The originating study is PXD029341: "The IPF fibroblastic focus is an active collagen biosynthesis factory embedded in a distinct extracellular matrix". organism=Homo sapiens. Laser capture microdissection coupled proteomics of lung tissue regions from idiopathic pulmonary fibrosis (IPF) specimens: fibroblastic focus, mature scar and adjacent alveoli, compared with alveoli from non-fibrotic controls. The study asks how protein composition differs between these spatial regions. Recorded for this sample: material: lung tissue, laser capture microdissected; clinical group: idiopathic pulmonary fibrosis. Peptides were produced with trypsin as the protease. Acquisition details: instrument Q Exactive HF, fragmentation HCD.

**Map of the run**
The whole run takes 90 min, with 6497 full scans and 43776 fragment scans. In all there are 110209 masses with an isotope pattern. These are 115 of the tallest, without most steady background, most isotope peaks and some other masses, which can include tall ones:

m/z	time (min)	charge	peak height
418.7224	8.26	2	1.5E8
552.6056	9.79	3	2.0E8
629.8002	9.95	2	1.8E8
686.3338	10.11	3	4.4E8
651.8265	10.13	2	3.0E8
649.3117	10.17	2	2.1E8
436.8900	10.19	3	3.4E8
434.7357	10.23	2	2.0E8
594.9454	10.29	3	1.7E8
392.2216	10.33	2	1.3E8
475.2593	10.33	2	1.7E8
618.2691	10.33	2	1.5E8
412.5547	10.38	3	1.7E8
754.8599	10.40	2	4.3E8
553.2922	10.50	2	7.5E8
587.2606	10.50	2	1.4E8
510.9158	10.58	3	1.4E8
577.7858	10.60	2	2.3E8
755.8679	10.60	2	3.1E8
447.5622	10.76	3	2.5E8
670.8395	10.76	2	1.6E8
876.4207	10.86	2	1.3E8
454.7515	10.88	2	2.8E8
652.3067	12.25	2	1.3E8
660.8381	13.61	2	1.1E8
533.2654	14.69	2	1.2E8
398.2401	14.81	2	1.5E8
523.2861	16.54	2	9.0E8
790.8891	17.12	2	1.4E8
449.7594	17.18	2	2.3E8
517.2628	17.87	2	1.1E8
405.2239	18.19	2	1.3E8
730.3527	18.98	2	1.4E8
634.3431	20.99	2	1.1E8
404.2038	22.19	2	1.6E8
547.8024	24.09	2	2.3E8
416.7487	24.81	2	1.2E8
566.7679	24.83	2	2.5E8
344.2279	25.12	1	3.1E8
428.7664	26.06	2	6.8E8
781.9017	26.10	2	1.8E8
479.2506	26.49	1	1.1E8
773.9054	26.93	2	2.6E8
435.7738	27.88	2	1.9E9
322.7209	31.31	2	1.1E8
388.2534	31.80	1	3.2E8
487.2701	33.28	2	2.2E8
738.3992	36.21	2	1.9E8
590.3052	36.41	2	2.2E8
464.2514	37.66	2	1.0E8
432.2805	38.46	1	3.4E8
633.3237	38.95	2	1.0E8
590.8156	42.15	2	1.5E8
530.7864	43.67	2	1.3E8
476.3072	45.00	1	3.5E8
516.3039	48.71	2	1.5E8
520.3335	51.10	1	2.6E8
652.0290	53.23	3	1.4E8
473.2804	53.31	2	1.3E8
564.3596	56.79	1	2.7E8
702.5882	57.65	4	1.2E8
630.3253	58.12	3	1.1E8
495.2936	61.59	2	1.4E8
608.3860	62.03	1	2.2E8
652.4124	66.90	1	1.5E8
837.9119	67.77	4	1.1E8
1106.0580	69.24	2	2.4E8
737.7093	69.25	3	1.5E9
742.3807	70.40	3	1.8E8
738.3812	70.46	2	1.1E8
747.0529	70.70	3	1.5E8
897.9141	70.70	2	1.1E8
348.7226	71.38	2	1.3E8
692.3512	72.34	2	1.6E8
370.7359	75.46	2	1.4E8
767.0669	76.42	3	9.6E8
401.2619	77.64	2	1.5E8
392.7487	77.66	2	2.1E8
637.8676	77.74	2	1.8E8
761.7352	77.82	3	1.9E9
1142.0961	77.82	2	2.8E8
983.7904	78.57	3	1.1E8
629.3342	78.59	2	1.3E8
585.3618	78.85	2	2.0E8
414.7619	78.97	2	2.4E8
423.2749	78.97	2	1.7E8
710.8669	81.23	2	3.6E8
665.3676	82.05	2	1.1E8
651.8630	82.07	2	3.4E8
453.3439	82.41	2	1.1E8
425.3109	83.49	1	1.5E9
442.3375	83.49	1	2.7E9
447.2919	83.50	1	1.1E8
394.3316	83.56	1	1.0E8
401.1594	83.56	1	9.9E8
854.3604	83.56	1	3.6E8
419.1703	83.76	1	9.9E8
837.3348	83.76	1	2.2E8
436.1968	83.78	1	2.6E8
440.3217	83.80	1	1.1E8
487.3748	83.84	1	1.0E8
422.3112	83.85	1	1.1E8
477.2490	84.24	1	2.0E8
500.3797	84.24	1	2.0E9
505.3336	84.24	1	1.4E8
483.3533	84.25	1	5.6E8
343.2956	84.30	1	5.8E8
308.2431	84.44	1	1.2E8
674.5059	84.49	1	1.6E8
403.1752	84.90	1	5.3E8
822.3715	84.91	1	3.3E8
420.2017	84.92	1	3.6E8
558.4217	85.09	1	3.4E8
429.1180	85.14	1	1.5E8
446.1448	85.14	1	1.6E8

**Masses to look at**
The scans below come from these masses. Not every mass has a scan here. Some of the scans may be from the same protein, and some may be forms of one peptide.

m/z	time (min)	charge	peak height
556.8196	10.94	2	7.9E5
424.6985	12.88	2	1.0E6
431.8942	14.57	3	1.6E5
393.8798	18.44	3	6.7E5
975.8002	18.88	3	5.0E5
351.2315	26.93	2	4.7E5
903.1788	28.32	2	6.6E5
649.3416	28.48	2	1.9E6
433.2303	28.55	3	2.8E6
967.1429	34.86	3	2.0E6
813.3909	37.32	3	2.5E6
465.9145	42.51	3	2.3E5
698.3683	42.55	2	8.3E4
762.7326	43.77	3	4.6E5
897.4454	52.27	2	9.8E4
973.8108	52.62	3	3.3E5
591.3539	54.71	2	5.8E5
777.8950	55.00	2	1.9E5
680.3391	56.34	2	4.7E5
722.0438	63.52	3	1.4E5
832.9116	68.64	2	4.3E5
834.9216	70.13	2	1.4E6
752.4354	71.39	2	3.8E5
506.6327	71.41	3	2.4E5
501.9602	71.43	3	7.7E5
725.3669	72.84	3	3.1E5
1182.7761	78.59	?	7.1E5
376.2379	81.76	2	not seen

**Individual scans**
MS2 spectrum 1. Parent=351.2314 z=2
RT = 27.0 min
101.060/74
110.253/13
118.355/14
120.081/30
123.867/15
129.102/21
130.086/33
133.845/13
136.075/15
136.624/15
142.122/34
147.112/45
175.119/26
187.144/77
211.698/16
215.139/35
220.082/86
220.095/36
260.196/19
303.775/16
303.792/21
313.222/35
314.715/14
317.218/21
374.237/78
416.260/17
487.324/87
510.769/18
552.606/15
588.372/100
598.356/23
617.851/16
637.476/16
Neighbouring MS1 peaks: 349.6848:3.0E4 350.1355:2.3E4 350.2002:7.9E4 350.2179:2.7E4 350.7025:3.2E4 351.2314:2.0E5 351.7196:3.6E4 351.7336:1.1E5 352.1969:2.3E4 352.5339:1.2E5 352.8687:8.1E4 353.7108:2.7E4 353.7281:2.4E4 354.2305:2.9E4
Suggested sequence: LTIGGIK - 99%
Protein: Napsin-A (NAPSA, O96009)
Annotated peaks: 588.372 [y6], 487.324 [y5], 374.237 [y4], 187.144 [a2], 147.112 [y1], 215.139 [b2], 130.086 [y1-NH3], 317.218 [y3], 129.102 [y1-H2O], 260.196 [y2]

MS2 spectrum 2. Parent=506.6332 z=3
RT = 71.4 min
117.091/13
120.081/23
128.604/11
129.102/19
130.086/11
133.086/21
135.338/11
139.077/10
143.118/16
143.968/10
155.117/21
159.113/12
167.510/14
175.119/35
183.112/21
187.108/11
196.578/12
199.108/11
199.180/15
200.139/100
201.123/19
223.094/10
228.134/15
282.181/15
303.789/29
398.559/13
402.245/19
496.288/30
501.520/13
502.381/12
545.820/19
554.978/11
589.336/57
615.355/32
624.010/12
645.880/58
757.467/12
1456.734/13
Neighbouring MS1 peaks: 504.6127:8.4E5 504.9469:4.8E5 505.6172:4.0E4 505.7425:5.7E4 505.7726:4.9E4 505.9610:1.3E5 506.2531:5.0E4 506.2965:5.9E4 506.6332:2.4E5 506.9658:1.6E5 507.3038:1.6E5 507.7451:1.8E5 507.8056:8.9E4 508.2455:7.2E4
Suggested sequence: NLLSVAYK(+14.02)NVVGAR - 90%
Protein: 14-3-3 protein zeta/delta (YWHAZ, P63104) (or a close relative)
Annotated peaks: 200.139 [a2], 645.880 [y12 2+], 589.336 [y11 2+], 175.119 [y1], 615.355 [y6], 496.288 [y9 2+], 183.112 [int(LS-H2O)], 545.820 [y10 2+], 402.245 [y4], 201.123 [int(LS)], 228.134 [b2], 159.113 [int(SV-CO)], 757.467 [y7], 187.108 [int(SV)]

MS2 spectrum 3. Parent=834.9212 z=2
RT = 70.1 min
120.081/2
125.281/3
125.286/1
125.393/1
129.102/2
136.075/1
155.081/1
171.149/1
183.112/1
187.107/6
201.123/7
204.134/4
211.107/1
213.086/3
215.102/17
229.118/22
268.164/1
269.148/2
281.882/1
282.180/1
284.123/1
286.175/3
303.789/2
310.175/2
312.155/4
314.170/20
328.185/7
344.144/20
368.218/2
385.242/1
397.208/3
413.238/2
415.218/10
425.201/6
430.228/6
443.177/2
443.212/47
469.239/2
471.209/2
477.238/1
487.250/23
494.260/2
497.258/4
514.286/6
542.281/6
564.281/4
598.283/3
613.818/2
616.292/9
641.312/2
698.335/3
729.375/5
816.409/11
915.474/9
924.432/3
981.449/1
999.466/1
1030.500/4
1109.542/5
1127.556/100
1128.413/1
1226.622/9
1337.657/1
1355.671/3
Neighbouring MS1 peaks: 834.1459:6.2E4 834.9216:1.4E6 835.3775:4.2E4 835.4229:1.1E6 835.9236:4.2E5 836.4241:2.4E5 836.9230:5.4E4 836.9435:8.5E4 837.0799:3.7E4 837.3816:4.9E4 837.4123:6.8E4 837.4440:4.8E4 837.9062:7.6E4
Suggested sequence: VDVEVPDVSLEGPEGK - 99%
Protein: Neuroblast differentiation-associated protein AHNAK (AHNAK, Q09666)
Annotated peaks: 1127.556 [y11], 443.212 [b4], 487.250 [y5], 229.118 [int(VE)], 344.144 [int(DVE)], 314.170 [b3], 215.102 [b2], 816.409 [y8], 415.218 [a4], 915.474 [y9], 616.292 [y6], 1226.622 [y12], 328.185 [int(VEV)], 201.123 [int(SL)], 514.286 [a5], 425.201 [b4-H2O], 542.281 [b5], 187.107 [a2], 430.228 [y4], 729.375 [y7], 1109.542 [y11-H2O], 564.281 [y11 2+], 1030.500 [y10], 204.134 [y2], 312.155 [int(VPD)], 598.283 [y6-H2O], 397.208 [int(LEGP)], 1355.671 [y13], 213.086 [int(PD)], 286.175 [a3], 641.312 [int(PDVSLE)], 310.175 [int(VEV-H2O)], 613.818 [y12 2+], 129.102 [y1-H2O], 469.239 [y5-H2O], 183.112 [int(SL-H2O)], 211.107 [int(VE-H2O)], 284.123 [int(EGP)], 155.081 [int(GP)], 1337.657 [y13-H2O]

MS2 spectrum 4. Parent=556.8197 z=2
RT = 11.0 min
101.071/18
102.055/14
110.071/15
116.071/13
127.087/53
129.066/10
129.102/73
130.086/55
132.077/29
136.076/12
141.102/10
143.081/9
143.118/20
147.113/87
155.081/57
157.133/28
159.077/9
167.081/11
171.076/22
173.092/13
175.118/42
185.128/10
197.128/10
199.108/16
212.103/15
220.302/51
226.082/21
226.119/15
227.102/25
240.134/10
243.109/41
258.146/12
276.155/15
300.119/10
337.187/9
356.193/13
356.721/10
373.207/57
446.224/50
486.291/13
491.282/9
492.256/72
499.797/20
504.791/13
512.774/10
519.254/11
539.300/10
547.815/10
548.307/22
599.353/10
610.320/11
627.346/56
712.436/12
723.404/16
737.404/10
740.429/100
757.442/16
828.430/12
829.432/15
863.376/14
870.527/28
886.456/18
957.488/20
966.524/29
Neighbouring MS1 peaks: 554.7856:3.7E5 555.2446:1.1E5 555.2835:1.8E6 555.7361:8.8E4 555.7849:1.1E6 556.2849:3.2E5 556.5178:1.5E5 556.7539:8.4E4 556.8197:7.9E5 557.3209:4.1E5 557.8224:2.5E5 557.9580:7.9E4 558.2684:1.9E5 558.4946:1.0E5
Suggested sequence: NQLK(+14.02)ELPEK - 75%; NQLKE(+14.02)LPEK - 15%
Protein: Decorin (DCN, P07585)
Annotated peaks for the first candidate: 740.429 [b6], 147.113 [y1], 129.102 [y1-H2O], 373.207 [y3], 627.346 [b5], 130.086 [y1-NH3], 243.109 [b2], 966.524 [b8], 870.527 [y7], 227.102 [int(PE)], 548.307 [parent-NH3 2+], 226.082 [b2-NH3], 499.797 [y8 2+], 101.071 [imm(Q)], 199.108 [int(PE-CO)], 723.404 [b6-NH3], 757.442 [y6], 276.155 [y2], 102.055 [imm(E)], 356.193 [b3], 486.291 [y4], 712.436 [a6], 258.146 [y2-H2O], 610.320 [b5-NH3], 599.353 [a5], 547.815 [parent-H2O 2+], 491.282 [y8-NH3 2+]

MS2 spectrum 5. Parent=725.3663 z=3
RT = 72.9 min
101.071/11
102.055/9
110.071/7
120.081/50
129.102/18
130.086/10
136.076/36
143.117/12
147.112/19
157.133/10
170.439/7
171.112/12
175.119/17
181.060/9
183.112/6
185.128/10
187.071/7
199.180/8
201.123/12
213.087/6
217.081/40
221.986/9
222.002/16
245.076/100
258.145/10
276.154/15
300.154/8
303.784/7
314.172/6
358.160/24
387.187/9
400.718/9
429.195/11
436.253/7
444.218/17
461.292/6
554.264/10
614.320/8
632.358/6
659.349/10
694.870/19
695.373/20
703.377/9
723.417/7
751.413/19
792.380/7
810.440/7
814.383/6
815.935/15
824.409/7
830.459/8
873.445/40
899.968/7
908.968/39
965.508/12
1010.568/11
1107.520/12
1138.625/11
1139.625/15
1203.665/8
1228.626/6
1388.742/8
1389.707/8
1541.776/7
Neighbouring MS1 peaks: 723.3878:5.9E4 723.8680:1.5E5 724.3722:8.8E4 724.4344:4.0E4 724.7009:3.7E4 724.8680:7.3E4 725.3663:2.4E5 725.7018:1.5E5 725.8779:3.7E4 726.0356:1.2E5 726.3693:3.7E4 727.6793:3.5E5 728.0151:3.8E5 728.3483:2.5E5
Suggested sequence: DELADEIANSSGK(+14.02)GALALEEK - 85%
Protein: Myosin-9 (MYH9, P35579)
Annotated peaks: 245.076 [b2], 217.081 [a2], 873.445 [y17 2+], 908.968 [y18 2+], 358.160 [b3], 695.373 [y14 2+ iso1], 751.413 [y15 2+], 694.870 [y14 2+], 147.112 [y1], 129.102 [y1-H2O], 276.154 [y2], 815.935 [y16 2+], 965.508 [y19 2+], 429.195 [b4], 185.128 [int(LA)], 157.133 [int(LA-CO)], 258.145 [y2-H2O], 130.086 [y1-NH3], 659.349 [y13 2+], 387.187 [y3-H2O], 102.055 [imm(E)], 300.154 [int(LAD)], 1203.665 [y12], 830.459 [y8], 1388.742 [y14], 899.968 [y18-H2O 2+], 187.071 [int(AD)], 314.172 [int(ELA)]

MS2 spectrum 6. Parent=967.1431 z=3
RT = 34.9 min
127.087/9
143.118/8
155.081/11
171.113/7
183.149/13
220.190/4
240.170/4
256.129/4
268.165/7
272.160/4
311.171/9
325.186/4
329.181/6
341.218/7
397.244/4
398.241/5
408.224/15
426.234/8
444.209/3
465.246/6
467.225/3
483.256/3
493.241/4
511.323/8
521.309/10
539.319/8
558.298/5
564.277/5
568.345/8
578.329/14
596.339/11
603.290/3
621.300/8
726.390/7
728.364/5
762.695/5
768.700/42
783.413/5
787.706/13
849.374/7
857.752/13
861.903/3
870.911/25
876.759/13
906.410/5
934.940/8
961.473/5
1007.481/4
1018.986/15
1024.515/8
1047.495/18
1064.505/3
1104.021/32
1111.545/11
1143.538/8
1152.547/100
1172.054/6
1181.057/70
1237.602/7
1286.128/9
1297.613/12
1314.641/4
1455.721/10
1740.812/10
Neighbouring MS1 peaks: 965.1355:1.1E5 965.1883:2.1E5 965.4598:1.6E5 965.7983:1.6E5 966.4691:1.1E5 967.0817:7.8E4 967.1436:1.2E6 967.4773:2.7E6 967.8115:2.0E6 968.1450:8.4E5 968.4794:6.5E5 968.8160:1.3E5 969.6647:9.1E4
Suggested sequence: not identified

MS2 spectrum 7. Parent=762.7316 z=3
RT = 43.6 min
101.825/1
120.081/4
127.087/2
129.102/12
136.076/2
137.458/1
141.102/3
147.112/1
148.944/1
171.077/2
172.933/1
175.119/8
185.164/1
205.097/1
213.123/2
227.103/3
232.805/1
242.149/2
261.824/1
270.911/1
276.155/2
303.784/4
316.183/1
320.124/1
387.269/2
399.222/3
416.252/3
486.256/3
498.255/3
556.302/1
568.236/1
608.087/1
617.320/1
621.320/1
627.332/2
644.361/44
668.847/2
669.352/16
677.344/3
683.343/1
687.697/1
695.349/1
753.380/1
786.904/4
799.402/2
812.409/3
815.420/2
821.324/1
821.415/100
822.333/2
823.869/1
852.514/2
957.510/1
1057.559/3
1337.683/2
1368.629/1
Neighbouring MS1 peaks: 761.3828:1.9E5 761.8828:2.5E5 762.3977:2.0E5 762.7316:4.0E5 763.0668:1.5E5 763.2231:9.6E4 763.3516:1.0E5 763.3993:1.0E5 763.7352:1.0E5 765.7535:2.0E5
Suggested sequence: unidentified

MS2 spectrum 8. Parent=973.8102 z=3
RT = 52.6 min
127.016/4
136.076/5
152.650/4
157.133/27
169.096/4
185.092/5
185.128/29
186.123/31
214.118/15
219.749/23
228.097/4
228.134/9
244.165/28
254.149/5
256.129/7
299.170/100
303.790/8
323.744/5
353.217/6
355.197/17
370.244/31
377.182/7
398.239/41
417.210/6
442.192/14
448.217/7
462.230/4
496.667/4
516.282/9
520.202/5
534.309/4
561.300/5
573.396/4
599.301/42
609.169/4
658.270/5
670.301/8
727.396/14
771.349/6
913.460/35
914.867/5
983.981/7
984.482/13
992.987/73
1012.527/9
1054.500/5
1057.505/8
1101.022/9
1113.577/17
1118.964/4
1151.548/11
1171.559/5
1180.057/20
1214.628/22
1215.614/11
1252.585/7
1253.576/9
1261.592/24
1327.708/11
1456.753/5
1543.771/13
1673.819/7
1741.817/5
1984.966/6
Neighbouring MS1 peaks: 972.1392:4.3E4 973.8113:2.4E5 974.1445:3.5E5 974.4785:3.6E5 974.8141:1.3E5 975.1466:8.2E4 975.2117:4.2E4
Suggested sequence: AINVYGTSEPSQESELTTVGEKPEEPK - 99%
Protein: Myosin light chain kinase, smooth muscle (MYLK, Q15746)
Annotated peaks: 299.170 [b3], 992.987 [y18 2+], 599.301 [y5], 398.239 [b4], 913.460 [y8], 370.244 [a4], 186.123 [int(NV-CO)], 185.128 [b2], 244.165 [y2], 157.133 [a2], 1261.592 [y23 2+], 1214.628 [y11], 1180.057 [y22 2+], 355.197 [y3-H2O], 1113.577 [y10], 214.118 [int(NV)], 442.192 [int(EPSQ)], 727.396 [y6], 1543.771 [y14], 984.482 [y18-NH3 2+], 1151.548 [y21 2+], 1327.708 [y12], 1101.022 [y20 2+], 1012.527 [y9], 228.134 [int(IN)], 1057.505 [y19 2+], 377.182 [int(NVY)], 1252.585 [y23-H2O 2+], 983.981 [y18-H2O 2+], 1984.966 [y18], 658.270 [int(PSQESE)], 561.300 [b5], 185.092 [int(PS)], 1456.753 [y13], 136.076 [imm(Y)]

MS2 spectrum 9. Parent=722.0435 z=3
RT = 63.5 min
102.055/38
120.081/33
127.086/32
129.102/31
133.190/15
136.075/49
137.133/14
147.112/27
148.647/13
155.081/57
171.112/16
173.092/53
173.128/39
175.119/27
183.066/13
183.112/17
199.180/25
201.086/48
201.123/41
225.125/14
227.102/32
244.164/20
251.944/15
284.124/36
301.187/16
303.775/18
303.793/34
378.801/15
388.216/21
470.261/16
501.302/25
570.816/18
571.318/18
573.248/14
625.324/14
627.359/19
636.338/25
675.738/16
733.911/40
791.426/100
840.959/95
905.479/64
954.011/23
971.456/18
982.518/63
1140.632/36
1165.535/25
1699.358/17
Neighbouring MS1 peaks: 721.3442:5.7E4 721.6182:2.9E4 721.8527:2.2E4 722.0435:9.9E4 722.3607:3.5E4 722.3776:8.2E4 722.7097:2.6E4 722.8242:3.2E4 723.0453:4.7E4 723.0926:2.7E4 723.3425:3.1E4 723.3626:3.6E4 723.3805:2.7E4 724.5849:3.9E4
Suggested sequence: no reliable match

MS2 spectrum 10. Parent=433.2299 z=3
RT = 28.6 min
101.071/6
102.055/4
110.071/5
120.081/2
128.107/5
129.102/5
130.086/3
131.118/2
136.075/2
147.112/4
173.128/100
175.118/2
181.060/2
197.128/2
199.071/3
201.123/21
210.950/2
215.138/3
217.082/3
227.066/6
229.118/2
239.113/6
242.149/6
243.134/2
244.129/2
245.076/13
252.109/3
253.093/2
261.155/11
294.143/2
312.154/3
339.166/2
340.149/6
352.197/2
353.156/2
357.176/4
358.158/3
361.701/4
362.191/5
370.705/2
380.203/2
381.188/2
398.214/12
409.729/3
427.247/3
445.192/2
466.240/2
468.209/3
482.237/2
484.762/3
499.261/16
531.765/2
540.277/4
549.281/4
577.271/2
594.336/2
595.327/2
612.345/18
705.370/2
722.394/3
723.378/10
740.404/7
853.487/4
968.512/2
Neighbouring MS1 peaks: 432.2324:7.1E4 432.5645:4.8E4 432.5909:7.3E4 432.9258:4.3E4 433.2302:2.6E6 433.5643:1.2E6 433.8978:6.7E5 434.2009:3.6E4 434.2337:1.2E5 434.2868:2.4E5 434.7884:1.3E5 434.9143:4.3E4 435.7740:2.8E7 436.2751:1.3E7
Suggested sequence: SLEDLQLTHNK - 99%
Protein: Lumican (LUM, P51884)
Annotated peaks: 173.128 [a2], 201.123 [b2], 612.345 [y5], 499.261 [y4], 245.076 [int(ED)], 398.214 [y3], 261.155 [y2], 723.378 [y6-NH3], 740.404 [y6], 101.071 [imm(Q)], 239.113 [int(TH)], 242.149 [int(LQ)], 340.149 [int(LED-H2O)], 227.066 [int(ED-H2O)], 129.102 [y1-H2O], 362.191 [y6-NH3 2+], 110.071 [imm(H)], 102.055 [imm(E)], 357.176 [int(DLQ)], 361.701 [y6-H2O 2+], 147.112 [y1], 853.487 [y7], 549.281 [y9 2+], 312.154 [b3-H2O], 252.109 [int(HN)], 722.394 [y6-H2O], 358.158 [int(LED)], 427.247 [y7 2+], 130.086 [y1-NH3], 484.762 [y8 2+], 215.138 [int(LT)], 217.082 [int(ED-CO)], 353.156 [int(THN)], 445.192 [b4], 229.118 [int(DL)], 244.129 [y2-NH3], 381.188 [y3-NH3], 243.134 [int(LE)], 352.197 [int(LTH)], 594.336 [y5-H2O], 482.237 [y4-NH3], 466.240 [int(LTHN)], 370.705 [y6 2+], 968.512 [y8], 380.203 [y3-H2O], 197.128 [int(LT-H2O)]

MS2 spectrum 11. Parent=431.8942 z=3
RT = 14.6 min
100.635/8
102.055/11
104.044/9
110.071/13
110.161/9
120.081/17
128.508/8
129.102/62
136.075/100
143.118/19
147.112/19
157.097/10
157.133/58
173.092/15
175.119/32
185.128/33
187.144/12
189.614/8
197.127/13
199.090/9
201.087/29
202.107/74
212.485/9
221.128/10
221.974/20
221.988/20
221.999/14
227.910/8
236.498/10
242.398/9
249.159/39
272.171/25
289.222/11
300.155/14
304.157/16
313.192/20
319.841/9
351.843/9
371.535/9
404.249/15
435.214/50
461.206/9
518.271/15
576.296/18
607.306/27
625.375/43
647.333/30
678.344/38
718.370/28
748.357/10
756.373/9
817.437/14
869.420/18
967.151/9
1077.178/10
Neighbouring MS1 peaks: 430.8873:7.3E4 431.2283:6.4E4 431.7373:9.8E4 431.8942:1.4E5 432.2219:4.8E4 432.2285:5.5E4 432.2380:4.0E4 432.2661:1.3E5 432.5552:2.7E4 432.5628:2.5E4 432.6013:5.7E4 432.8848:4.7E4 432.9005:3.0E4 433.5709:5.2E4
Suggested sequence: YLAEVAAGDDK(+14.02)K - 75%
Protein: 14-3-3 protein zeta/delta (YWHAZ, P63104), if the peptide is right
Annotated peaks: 136.075 [imm(Y)], 129.102 [y1-H2O], 249.159 [a2], 647.333 [b6], 718.370 [b7], 147.112 [y1], 576.296 [b5], 404.249 [y3], 817.437 [y8], 300.155 [int(AEV)], 289.222 [y2], 102.055 [imm(E)]

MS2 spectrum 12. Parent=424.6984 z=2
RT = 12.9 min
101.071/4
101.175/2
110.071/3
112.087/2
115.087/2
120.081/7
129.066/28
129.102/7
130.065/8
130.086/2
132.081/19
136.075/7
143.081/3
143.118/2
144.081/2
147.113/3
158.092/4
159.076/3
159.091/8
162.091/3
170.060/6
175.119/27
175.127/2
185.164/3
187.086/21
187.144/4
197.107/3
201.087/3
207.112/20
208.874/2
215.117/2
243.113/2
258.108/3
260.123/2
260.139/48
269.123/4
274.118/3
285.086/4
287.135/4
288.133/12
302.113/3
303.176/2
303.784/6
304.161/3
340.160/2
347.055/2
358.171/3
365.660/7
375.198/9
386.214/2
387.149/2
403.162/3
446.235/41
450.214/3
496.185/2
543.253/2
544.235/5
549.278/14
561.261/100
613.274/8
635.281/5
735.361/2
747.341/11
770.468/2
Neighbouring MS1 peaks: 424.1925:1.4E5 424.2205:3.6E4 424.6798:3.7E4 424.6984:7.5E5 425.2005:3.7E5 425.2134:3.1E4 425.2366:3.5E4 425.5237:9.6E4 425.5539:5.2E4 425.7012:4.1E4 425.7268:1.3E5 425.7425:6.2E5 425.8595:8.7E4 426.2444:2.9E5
Suggested sequence: TWDAAER - 99%
Protein: Versican core protein (VCAN, P13611)
Annotated peaks: 561.261 [y5], 260.139 [a2], 446.235 [y4], 175.119 [y1], 288.133 [b2], 747.341 [y6], 375.198 [y3], 159.091 [imm(W)], 365.660 [y6-NH3 2+], 544.235 [y5-NH3], 158.092 [y1-NH3], 287.135 [y2-NH3], 201.087 [int(AE)], 258.108 [int(DAA)], 143.081 [int(AA)], 302.113 [int(WD)], 304.161 [y2], 358.171 [y3-NH3], 274.118 [int(WD-CO)], 403.162 [b3], 115.087 [int(AA-CO)], 112.087 [imm(R-NH3)], 387.149 [int(DAAE)], 543.253 [y5-H2O]

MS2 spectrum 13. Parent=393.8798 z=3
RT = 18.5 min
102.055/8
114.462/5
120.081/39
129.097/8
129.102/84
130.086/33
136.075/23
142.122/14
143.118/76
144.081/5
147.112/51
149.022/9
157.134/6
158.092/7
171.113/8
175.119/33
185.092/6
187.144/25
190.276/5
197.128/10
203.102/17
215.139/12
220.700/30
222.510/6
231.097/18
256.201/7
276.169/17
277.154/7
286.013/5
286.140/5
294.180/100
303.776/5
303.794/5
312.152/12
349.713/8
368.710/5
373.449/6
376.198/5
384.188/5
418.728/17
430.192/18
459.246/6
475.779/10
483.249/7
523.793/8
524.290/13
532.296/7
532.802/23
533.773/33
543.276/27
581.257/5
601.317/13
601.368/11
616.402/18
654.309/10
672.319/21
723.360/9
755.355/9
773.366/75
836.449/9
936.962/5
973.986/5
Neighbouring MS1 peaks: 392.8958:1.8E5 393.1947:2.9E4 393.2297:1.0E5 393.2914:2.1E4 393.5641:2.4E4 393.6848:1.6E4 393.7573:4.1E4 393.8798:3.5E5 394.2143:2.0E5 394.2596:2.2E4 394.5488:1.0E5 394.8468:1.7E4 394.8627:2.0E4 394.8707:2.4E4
Suggested sequence: ITEIK(+14.02)DGDFK - 85%
Protein: Decorin (DCN, P07585)
Annotated peaks: 294.180 [y2], 129.102 [y1-H2O], 147.112 [y1], 120.081 [imm(F)], 130.086 [y1-NH3], 533.773 [y9 2+], 187.144 [a2], 430.192 [int(K(+14.02)DGD)], 276.169 [y2-H2O], 418.728 [y7 2+], 215.139 [b2], 197.128 [b2-H2O], 723.360 [y6], 836.449 [y7], 102.055 [imm(E)], 277.154 [y2-NH3], 483.249 [y8 2+], 581.257 [y5]

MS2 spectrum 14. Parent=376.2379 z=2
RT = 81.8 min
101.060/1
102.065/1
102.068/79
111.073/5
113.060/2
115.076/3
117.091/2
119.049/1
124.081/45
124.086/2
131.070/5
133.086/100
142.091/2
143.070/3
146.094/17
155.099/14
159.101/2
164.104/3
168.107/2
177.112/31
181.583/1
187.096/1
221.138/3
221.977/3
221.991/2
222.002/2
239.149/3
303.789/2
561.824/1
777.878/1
Suggested sequence: none found

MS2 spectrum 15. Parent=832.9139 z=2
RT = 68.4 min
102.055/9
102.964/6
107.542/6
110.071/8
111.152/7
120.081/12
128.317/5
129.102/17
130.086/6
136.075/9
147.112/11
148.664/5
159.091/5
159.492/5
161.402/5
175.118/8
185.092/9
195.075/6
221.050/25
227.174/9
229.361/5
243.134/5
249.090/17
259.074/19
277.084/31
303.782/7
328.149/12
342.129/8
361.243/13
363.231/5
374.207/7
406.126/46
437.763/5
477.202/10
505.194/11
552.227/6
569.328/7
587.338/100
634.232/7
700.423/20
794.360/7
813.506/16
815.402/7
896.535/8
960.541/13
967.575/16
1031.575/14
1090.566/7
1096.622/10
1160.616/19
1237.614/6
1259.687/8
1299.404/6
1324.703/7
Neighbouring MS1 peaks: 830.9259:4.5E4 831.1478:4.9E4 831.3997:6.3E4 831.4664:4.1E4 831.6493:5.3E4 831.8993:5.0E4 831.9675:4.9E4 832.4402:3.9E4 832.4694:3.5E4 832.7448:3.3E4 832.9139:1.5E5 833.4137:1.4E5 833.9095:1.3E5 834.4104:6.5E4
Suggested sequence: M(+15.99)EEVEAM(+15.99)LLPETLK - 99%
Protein: Alpha-1-antichymotrypsin (SERPINA3, P01011)
Annotated peaks: 587.338 [y5], 406.126 [b3], 277.084 [b2], 700.423 [y6], 259.074 [b2-H2O], 1160.616 [y10], 129.102 [y1-H2O], 249.090 [a2], 813.506 [y7], 967.575 [y9-CH4SO], 1031.575 [y9], 361.243 [y3], 960.541 [y8], 328.149 [int(PET)], 147.112 [y1], 505.194 [b4], 477.202 [a4], 1096.622 [y10-CH4SO], 102.055 [imm(E)], 227.174 [int(LL)], 342.129 [b3-CH4SO], 896.535 [y8-CH4SO], 1259.687 [y11], 569.328 [y5-H2O], 634.232 [b5], 374.207 [int(M(+15.99)LL)], 130.086 [y1-NH3]

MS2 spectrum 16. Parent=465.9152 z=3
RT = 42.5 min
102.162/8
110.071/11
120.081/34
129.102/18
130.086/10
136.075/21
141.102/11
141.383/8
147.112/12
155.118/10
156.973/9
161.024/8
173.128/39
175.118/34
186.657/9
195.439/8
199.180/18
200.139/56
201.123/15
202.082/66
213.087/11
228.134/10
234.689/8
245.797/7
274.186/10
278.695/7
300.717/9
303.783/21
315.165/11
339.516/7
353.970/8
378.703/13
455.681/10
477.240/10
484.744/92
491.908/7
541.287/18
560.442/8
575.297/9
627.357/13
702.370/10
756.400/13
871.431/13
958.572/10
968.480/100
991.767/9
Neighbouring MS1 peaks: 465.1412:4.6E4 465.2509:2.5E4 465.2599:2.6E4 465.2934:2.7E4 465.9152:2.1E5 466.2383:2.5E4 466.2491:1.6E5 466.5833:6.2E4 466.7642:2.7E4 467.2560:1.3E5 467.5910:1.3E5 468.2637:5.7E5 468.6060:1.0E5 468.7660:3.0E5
Suggested sequence: ISNIPDEYFK(+14.02)R - 85%
Protein: Lumican (LUM, P51884)
Annotated peaks: 968.480 [y7], 484.744 [y7 2+], 202.082 [int(SN)], 200.139 [int(NI-CO)], 173.128 [a2], 120.081 [imm(F)], 175.118 [y1], 136.075 [imm(Y)], 541.287 [y8 2+], 201.123 [b2], 871.431 [y6], 378.703 [y5 2+], 627.357 [y4], 756.400 [y5], 315.165 [b3], 213.087 [int(PD)], 228.134 [int(NI)]

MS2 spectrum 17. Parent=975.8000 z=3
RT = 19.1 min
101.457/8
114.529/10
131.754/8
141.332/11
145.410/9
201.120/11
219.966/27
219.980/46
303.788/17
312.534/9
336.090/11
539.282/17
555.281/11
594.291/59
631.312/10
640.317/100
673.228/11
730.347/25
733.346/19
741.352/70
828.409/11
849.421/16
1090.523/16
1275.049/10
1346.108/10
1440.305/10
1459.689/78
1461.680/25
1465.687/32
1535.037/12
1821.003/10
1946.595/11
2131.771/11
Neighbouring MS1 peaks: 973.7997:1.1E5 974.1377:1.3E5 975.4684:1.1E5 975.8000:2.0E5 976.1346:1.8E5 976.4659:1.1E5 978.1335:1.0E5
Suggested sequence: no reliable match

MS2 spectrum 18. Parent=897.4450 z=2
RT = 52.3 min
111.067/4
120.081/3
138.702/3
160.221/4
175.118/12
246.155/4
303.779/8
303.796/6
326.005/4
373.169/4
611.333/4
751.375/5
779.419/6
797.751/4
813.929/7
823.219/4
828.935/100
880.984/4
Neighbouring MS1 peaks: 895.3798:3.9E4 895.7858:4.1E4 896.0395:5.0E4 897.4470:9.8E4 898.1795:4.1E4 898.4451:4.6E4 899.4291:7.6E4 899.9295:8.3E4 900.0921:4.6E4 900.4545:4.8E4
Suggested sequence: unassigned

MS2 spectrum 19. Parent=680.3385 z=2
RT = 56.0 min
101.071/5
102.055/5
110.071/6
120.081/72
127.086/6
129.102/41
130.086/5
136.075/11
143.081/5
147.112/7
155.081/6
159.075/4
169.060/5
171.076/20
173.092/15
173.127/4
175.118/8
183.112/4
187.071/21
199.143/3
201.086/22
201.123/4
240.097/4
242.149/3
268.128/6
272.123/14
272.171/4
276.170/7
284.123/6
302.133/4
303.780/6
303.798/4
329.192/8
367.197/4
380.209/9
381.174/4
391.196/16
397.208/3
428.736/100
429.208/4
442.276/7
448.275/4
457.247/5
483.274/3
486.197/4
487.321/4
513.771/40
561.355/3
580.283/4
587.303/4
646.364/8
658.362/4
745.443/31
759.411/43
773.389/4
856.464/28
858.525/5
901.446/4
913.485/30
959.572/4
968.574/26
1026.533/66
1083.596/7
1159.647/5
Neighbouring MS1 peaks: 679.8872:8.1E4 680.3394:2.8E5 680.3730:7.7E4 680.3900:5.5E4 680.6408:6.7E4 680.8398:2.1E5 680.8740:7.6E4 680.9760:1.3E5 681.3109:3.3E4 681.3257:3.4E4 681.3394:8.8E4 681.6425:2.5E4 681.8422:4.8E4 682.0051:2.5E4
Suggested sequence: EGFP(+15.99)GPP(+15.99)GFIGPR - 90%
Protein: Collagen alpha-2(IV) chain (COL4A2, P08572)
Annotated peaks: 428.736 [y8 2+], 120.081 [imm(F)], 1026.533 [y10], 759.411 [y7], 513.771 [y10 2+], 913.485 [y9], 856.464 [y8], 187.071 [b2], 171.076 [int(P(+15.99)G)], 380.209 [y7 2+], 175.118 [y1], 646.364 [y6], 329.192 [y3], 442.276 [y4], 268.128 [int(P(+15.99)GP)], 155.081 [int(GP)], 127.086 [int(GP-CO)], 169.060 [b2-H2O], 143.081 [int(P(+15.99)G-CO)], 457.247 [y9 2+], 102.055 [a1], 381.174 [int(P(+15.99)GPP(+15.99))], 159.075 [a2], 587.303 [y11 2+], 486.197 [b5-H2O], 272.171 [y2]

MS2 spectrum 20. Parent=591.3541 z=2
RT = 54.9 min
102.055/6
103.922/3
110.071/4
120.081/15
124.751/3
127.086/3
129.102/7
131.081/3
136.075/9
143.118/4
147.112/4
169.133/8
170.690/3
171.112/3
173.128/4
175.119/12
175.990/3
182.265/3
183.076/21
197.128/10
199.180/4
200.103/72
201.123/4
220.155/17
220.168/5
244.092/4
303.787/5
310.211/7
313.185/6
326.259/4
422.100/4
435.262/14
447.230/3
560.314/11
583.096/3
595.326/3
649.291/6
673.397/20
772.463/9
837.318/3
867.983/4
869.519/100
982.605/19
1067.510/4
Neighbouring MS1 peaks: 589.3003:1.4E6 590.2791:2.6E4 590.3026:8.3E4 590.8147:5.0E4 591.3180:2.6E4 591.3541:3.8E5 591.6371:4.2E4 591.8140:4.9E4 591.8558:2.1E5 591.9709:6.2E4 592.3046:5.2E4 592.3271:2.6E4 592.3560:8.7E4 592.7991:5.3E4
Suggested sequence: AQLPVLLQSGR - 99%
Protein: Collagen alpha-1(XXI) chain (COL21A1, Q96P44)
Annotated peaks: 869.519 [y8], 200.103 [b2], 183.076 [b2-NH3], 673.397 [y6], 982.605 [y9], 435.262 [y8 2+], 175.119 [y1], 560.314 [y5], 197.128 [int(PV)], 772.463 [y7], 169.133 [int(PV-CO)], 310.211 [int(LPV)], 313.185 [b3], 447.230 [y4]

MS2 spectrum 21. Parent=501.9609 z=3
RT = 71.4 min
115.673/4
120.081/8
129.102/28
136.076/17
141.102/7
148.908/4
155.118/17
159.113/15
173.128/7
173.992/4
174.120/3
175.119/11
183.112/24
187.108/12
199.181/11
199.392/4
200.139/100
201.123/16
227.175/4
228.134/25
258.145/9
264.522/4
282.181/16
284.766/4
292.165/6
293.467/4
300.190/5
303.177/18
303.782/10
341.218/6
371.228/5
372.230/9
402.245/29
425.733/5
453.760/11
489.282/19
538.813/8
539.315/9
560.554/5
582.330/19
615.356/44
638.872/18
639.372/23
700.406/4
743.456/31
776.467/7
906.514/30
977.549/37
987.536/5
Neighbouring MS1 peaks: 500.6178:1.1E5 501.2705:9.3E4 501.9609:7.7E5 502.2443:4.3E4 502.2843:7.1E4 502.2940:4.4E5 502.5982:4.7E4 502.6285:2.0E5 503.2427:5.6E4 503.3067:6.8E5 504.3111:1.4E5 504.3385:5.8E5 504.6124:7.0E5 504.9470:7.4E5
Against scan 2, this peptide measures about 14.02 Da lighter. The peaks in common include that scan's b2, y1, y4 and y6. Shifted by that mass, divided by the ion's charge: that scan's y7 to 743.456, y9 2+ to 489.282, y10 2+ to 538.813, y11 2+ to 582.330, y12 2+ to 638.872.
Suggested sequence: NLLSVAYKNVVGAR - 99%
Protein: 14-3-3 protein zeta/delta (YWHAZ, P63104) (or a close relative)
Annotated peaks: 200.139 [a2], 615.356 [y6], 977.549 [y9], 743.456 [y7], 906.514 [y8], 402.245 [y4], 228.134 [b2], 183.112 [int(LS-H2O)], 639.372 [y12 2+ iso1], 489.282 [y9 2+], 582.330 [y11 2+], 303.177 [y3], 638.872 [y12 2+], 136.076 [imm(Y)], 201.123 [int(LS)], 282.181 [int(LSV-H2O)], 159.113 [int(SV-CO)], 187.108 [int(SV)], 199.181 [int(LL-CO)], 175.119 [y1], 453.760 [y8 2+], 258.145 [int(SVA)], 372.230 [y7 2+], 539.315 [y10 2+ iso1], 538.813 [y10 2+], 173.128 [int(LS-CO)], 341.218 [b3], 292.165 [int(YK)], 300.190 [int(LSV)], 371.228 [int(LSVA)], 227.175 [int(LL)]

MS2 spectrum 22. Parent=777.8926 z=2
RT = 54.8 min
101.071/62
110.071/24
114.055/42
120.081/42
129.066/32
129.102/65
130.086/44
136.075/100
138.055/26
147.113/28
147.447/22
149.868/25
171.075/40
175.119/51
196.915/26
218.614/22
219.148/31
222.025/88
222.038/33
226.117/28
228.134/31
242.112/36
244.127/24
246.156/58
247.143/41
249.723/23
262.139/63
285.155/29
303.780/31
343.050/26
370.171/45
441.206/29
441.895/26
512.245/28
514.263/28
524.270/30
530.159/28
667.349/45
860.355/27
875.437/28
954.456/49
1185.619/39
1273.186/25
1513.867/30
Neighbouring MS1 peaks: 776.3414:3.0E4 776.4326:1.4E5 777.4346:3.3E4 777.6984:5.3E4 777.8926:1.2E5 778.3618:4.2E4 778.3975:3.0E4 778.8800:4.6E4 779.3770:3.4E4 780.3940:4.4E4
Suggested sequence: (+42.01)-AQQAADKYLYVDK - 99%
Protein: Myosin-9 (MYH9, P35579)
Annotated peaks: 136.075 [imm(Y)], 129.102 [y1-H2O], 262.139 [y2], 101.071 [imm(Q)], 370.171 [b3], 130.086 [y1-NH3], 114.055 [b1], 1185.619 [y10], 242.112 [b2], 524.270 [y4], 441.206 [b4], 147.113 [y1], 512.245 [b5], 244.127 [y2-H2O]

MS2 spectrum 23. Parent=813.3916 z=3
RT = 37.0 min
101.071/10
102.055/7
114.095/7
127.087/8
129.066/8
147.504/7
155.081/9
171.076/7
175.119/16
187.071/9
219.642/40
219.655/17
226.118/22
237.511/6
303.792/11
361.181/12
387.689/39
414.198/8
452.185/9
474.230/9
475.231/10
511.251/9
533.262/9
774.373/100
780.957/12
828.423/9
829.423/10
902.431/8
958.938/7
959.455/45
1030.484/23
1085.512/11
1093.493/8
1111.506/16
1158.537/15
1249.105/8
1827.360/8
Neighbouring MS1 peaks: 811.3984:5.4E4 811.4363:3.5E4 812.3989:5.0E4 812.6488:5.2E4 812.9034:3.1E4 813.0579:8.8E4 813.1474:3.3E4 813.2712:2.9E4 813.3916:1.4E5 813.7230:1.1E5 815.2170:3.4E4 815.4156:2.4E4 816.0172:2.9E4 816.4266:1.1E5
Suggested sequence: no confident match

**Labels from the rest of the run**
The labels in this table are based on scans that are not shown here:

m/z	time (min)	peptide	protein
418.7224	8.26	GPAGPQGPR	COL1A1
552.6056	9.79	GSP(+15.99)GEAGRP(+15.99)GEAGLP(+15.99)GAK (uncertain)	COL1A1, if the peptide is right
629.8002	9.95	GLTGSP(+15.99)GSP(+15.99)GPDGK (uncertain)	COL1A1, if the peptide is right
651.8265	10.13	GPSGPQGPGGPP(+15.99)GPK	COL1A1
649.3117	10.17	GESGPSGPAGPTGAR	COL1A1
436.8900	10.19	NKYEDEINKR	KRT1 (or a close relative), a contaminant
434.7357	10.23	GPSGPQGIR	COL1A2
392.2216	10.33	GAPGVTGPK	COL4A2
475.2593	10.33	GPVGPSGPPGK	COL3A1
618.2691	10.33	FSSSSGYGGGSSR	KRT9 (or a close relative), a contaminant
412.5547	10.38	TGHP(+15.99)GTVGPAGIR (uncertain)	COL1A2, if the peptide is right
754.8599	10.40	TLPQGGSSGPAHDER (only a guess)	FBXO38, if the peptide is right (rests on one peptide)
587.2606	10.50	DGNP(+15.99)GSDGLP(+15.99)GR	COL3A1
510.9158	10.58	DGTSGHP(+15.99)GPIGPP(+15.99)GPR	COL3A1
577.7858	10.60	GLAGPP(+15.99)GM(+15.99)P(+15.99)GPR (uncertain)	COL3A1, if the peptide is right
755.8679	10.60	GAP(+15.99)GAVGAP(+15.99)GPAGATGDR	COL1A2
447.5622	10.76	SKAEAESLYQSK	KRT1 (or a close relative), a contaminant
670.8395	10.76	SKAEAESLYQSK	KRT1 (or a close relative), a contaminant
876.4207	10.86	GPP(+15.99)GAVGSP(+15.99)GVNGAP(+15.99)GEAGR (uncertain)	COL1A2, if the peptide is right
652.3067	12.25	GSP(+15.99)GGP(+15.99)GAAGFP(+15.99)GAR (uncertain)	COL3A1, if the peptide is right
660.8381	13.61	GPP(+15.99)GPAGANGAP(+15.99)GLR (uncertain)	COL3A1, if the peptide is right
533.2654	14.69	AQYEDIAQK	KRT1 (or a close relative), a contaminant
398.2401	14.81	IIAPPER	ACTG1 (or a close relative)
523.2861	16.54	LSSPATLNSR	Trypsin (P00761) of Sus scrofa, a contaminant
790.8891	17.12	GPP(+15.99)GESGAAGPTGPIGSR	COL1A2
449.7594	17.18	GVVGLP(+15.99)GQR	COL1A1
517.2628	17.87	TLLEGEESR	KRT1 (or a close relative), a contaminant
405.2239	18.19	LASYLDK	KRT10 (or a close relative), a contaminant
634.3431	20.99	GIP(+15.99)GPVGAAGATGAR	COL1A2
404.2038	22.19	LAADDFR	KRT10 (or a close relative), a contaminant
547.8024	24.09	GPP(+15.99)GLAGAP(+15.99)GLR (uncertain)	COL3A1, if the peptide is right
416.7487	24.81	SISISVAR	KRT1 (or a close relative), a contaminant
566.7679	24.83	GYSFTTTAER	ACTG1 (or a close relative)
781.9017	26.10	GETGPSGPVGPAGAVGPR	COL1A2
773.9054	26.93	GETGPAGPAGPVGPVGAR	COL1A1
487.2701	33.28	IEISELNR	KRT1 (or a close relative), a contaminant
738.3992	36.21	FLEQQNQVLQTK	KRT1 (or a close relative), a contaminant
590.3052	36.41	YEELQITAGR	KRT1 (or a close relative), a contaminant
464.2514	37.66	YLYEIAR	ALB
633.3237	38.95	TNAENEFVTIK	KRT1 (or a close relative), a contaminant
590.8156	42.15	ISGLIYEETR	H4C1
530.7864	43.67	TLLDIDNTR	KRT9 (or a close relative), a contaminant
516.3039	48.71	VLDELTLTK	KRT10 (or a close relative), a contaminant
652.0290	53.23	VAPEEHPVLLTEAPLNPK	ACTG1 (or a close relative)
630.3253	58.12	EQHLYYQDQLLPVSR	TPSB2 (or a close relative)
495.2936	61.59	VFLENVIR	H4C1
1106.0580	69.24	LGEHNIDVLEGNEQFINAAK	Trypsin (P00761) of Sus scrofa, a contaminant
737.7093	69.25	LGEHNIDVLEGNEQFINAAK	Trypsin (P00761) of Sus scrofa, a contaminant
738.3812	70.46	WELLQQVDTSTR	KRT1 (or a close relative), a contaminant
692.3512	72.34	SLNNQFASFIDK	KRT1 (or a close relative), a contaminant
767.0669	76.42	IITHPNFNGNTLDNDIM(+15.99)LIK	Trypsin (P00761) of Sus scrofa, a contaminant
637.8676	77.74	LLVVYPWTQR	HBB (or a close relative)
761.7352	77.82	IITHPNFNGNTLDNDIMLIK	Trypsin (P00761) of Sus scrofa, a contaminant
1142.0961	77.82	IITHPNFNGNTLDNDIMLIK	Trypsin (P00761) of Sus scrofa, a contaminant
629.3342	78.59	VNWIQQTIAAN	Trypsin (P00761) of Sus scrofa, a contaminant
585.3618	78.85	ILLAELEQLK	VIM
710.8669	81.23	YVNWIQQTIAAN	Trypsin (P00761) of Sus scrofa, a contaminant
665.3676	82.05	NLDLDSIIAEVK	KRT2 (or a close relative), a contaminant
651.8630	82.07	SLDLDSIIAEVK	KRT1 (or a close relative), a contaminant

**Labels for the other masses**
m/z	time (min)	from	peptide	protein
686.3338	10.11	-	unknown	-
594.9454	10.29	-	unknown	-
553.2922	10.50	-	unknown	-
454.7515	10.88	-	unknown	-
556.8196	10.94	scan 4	NQLK(+14.02)ELPEK (site uncertain)	DCN
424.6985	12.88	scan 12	TWDAAER	VCAN
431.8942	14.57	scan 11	YLAEVAAGDDK(+14.02)K (uncertain)	YWHAZ, if the peptide is right
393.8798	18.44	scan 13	ITEIK(+14.02)DGDFK	DCN
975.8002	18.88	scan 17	unknown	-
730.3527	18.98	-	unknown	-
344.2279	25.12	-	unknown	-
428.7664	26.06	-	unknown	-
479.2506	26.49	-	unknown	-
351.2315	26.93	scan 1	LTIGGIK	NAPSA
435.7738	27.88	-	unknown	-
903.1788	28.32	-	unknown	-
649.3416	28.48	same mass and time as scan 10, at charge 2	SLEDLQLTHNK	LUM
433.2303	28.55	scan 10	SLEDLQLTHNK	LUM
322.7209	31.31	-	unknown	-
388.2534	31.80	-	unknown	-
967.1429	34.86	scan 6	unknown	-
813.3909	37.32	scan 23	unknown	-
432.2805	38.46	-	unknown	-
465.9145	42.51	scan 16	ISNIPDEYFK(+14.02)R	LUM
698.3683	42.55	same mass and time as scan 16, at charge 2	ISNIPDEYFK(+14.02)R	LUM
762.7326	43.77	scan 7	unknown	-
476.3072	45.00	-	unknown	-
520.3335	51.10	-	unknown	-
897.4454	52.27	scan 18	unknown	-
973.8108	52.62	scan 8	AINVYGTSEPSQESELTTVGEKPEEPK	MYLK
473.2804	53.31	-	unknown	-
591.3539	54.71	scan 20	AQLPVLLQSGR	COL21A1
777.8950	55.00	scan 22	(+42.01)-AQQAADKYLYVDK	MYH9
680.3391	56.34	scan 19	EGFP(+15.99)GPP(+15.99)GFIGPR	COL4A2
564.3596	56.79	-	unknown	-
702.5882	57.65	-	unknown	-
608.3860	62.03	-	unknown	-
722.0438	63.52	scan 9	unknown	-
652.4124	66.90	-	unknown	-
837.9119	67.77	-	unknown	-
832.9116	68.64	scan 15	M(+15.99)EEVEAM(+15.99)LLPETLK	SERPINA3
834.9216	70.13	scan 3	VDVEVPDVSLEGPEGK	AHNAK
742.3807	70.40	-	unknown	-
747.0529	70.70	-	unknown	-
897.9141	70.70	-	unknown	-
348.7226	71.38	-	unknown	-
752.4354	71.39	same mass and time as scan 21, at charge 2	NLLSVAYKNVVGAR	YWHAZ (or a close relative)
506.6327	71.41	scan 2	NLLSVAYK(+14.02)NVVGAR	YWHAZ (or a close relative)
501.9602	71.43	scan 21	NLLSVAYKNVVGAR	YWHAZ (or a close relative)
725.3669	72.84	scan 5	DELADEIANSSGK(+14.02)GALALEEK	MYH9
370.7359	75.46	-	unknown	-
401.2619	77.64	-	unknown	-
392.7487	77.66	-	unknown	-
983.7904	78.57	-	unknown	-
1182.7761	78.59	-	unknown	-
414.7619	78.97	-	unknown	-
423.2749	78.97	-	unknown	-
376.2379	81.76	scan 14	unknown	-
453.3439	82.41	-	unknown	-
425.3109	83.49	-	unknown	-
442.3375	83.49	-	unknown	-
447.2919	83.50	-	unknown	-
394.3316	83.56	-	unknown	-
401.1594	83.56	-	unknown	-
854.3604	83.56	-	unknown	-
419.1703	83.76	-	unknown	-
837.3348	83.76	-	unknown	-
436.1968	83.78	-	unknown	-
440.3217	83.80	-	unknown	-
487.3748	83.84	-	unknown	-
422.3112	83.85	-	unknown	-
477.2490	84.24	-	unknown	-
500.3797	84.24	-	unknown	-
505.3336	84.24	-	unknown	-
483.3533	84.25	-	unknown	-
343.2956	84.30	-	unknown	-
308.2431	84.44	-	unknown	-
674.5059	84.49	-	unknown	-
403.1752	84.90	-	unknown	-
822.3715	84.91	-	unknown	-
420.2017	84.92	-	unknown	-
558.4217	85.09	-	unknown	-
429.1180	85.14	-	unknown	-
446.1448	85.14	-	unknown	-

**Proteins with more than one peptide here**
- Scans 4 and 13: 2 peptides of Decorin (DCN, P07585). These scans cover residues 93-102 and 139-147 of its 359 residues.
- Scans 5 and 22: 2 peptides of Myosin-9 (MYH9, P35579). These scans cover residues 2-14 and 1704-1724 of its 1960 residues.
- Scans 10 and 16: 2 peptides of Lumican (LUM, P51884). These scans cover residues 138-148 and 217-227 of its 338 residues.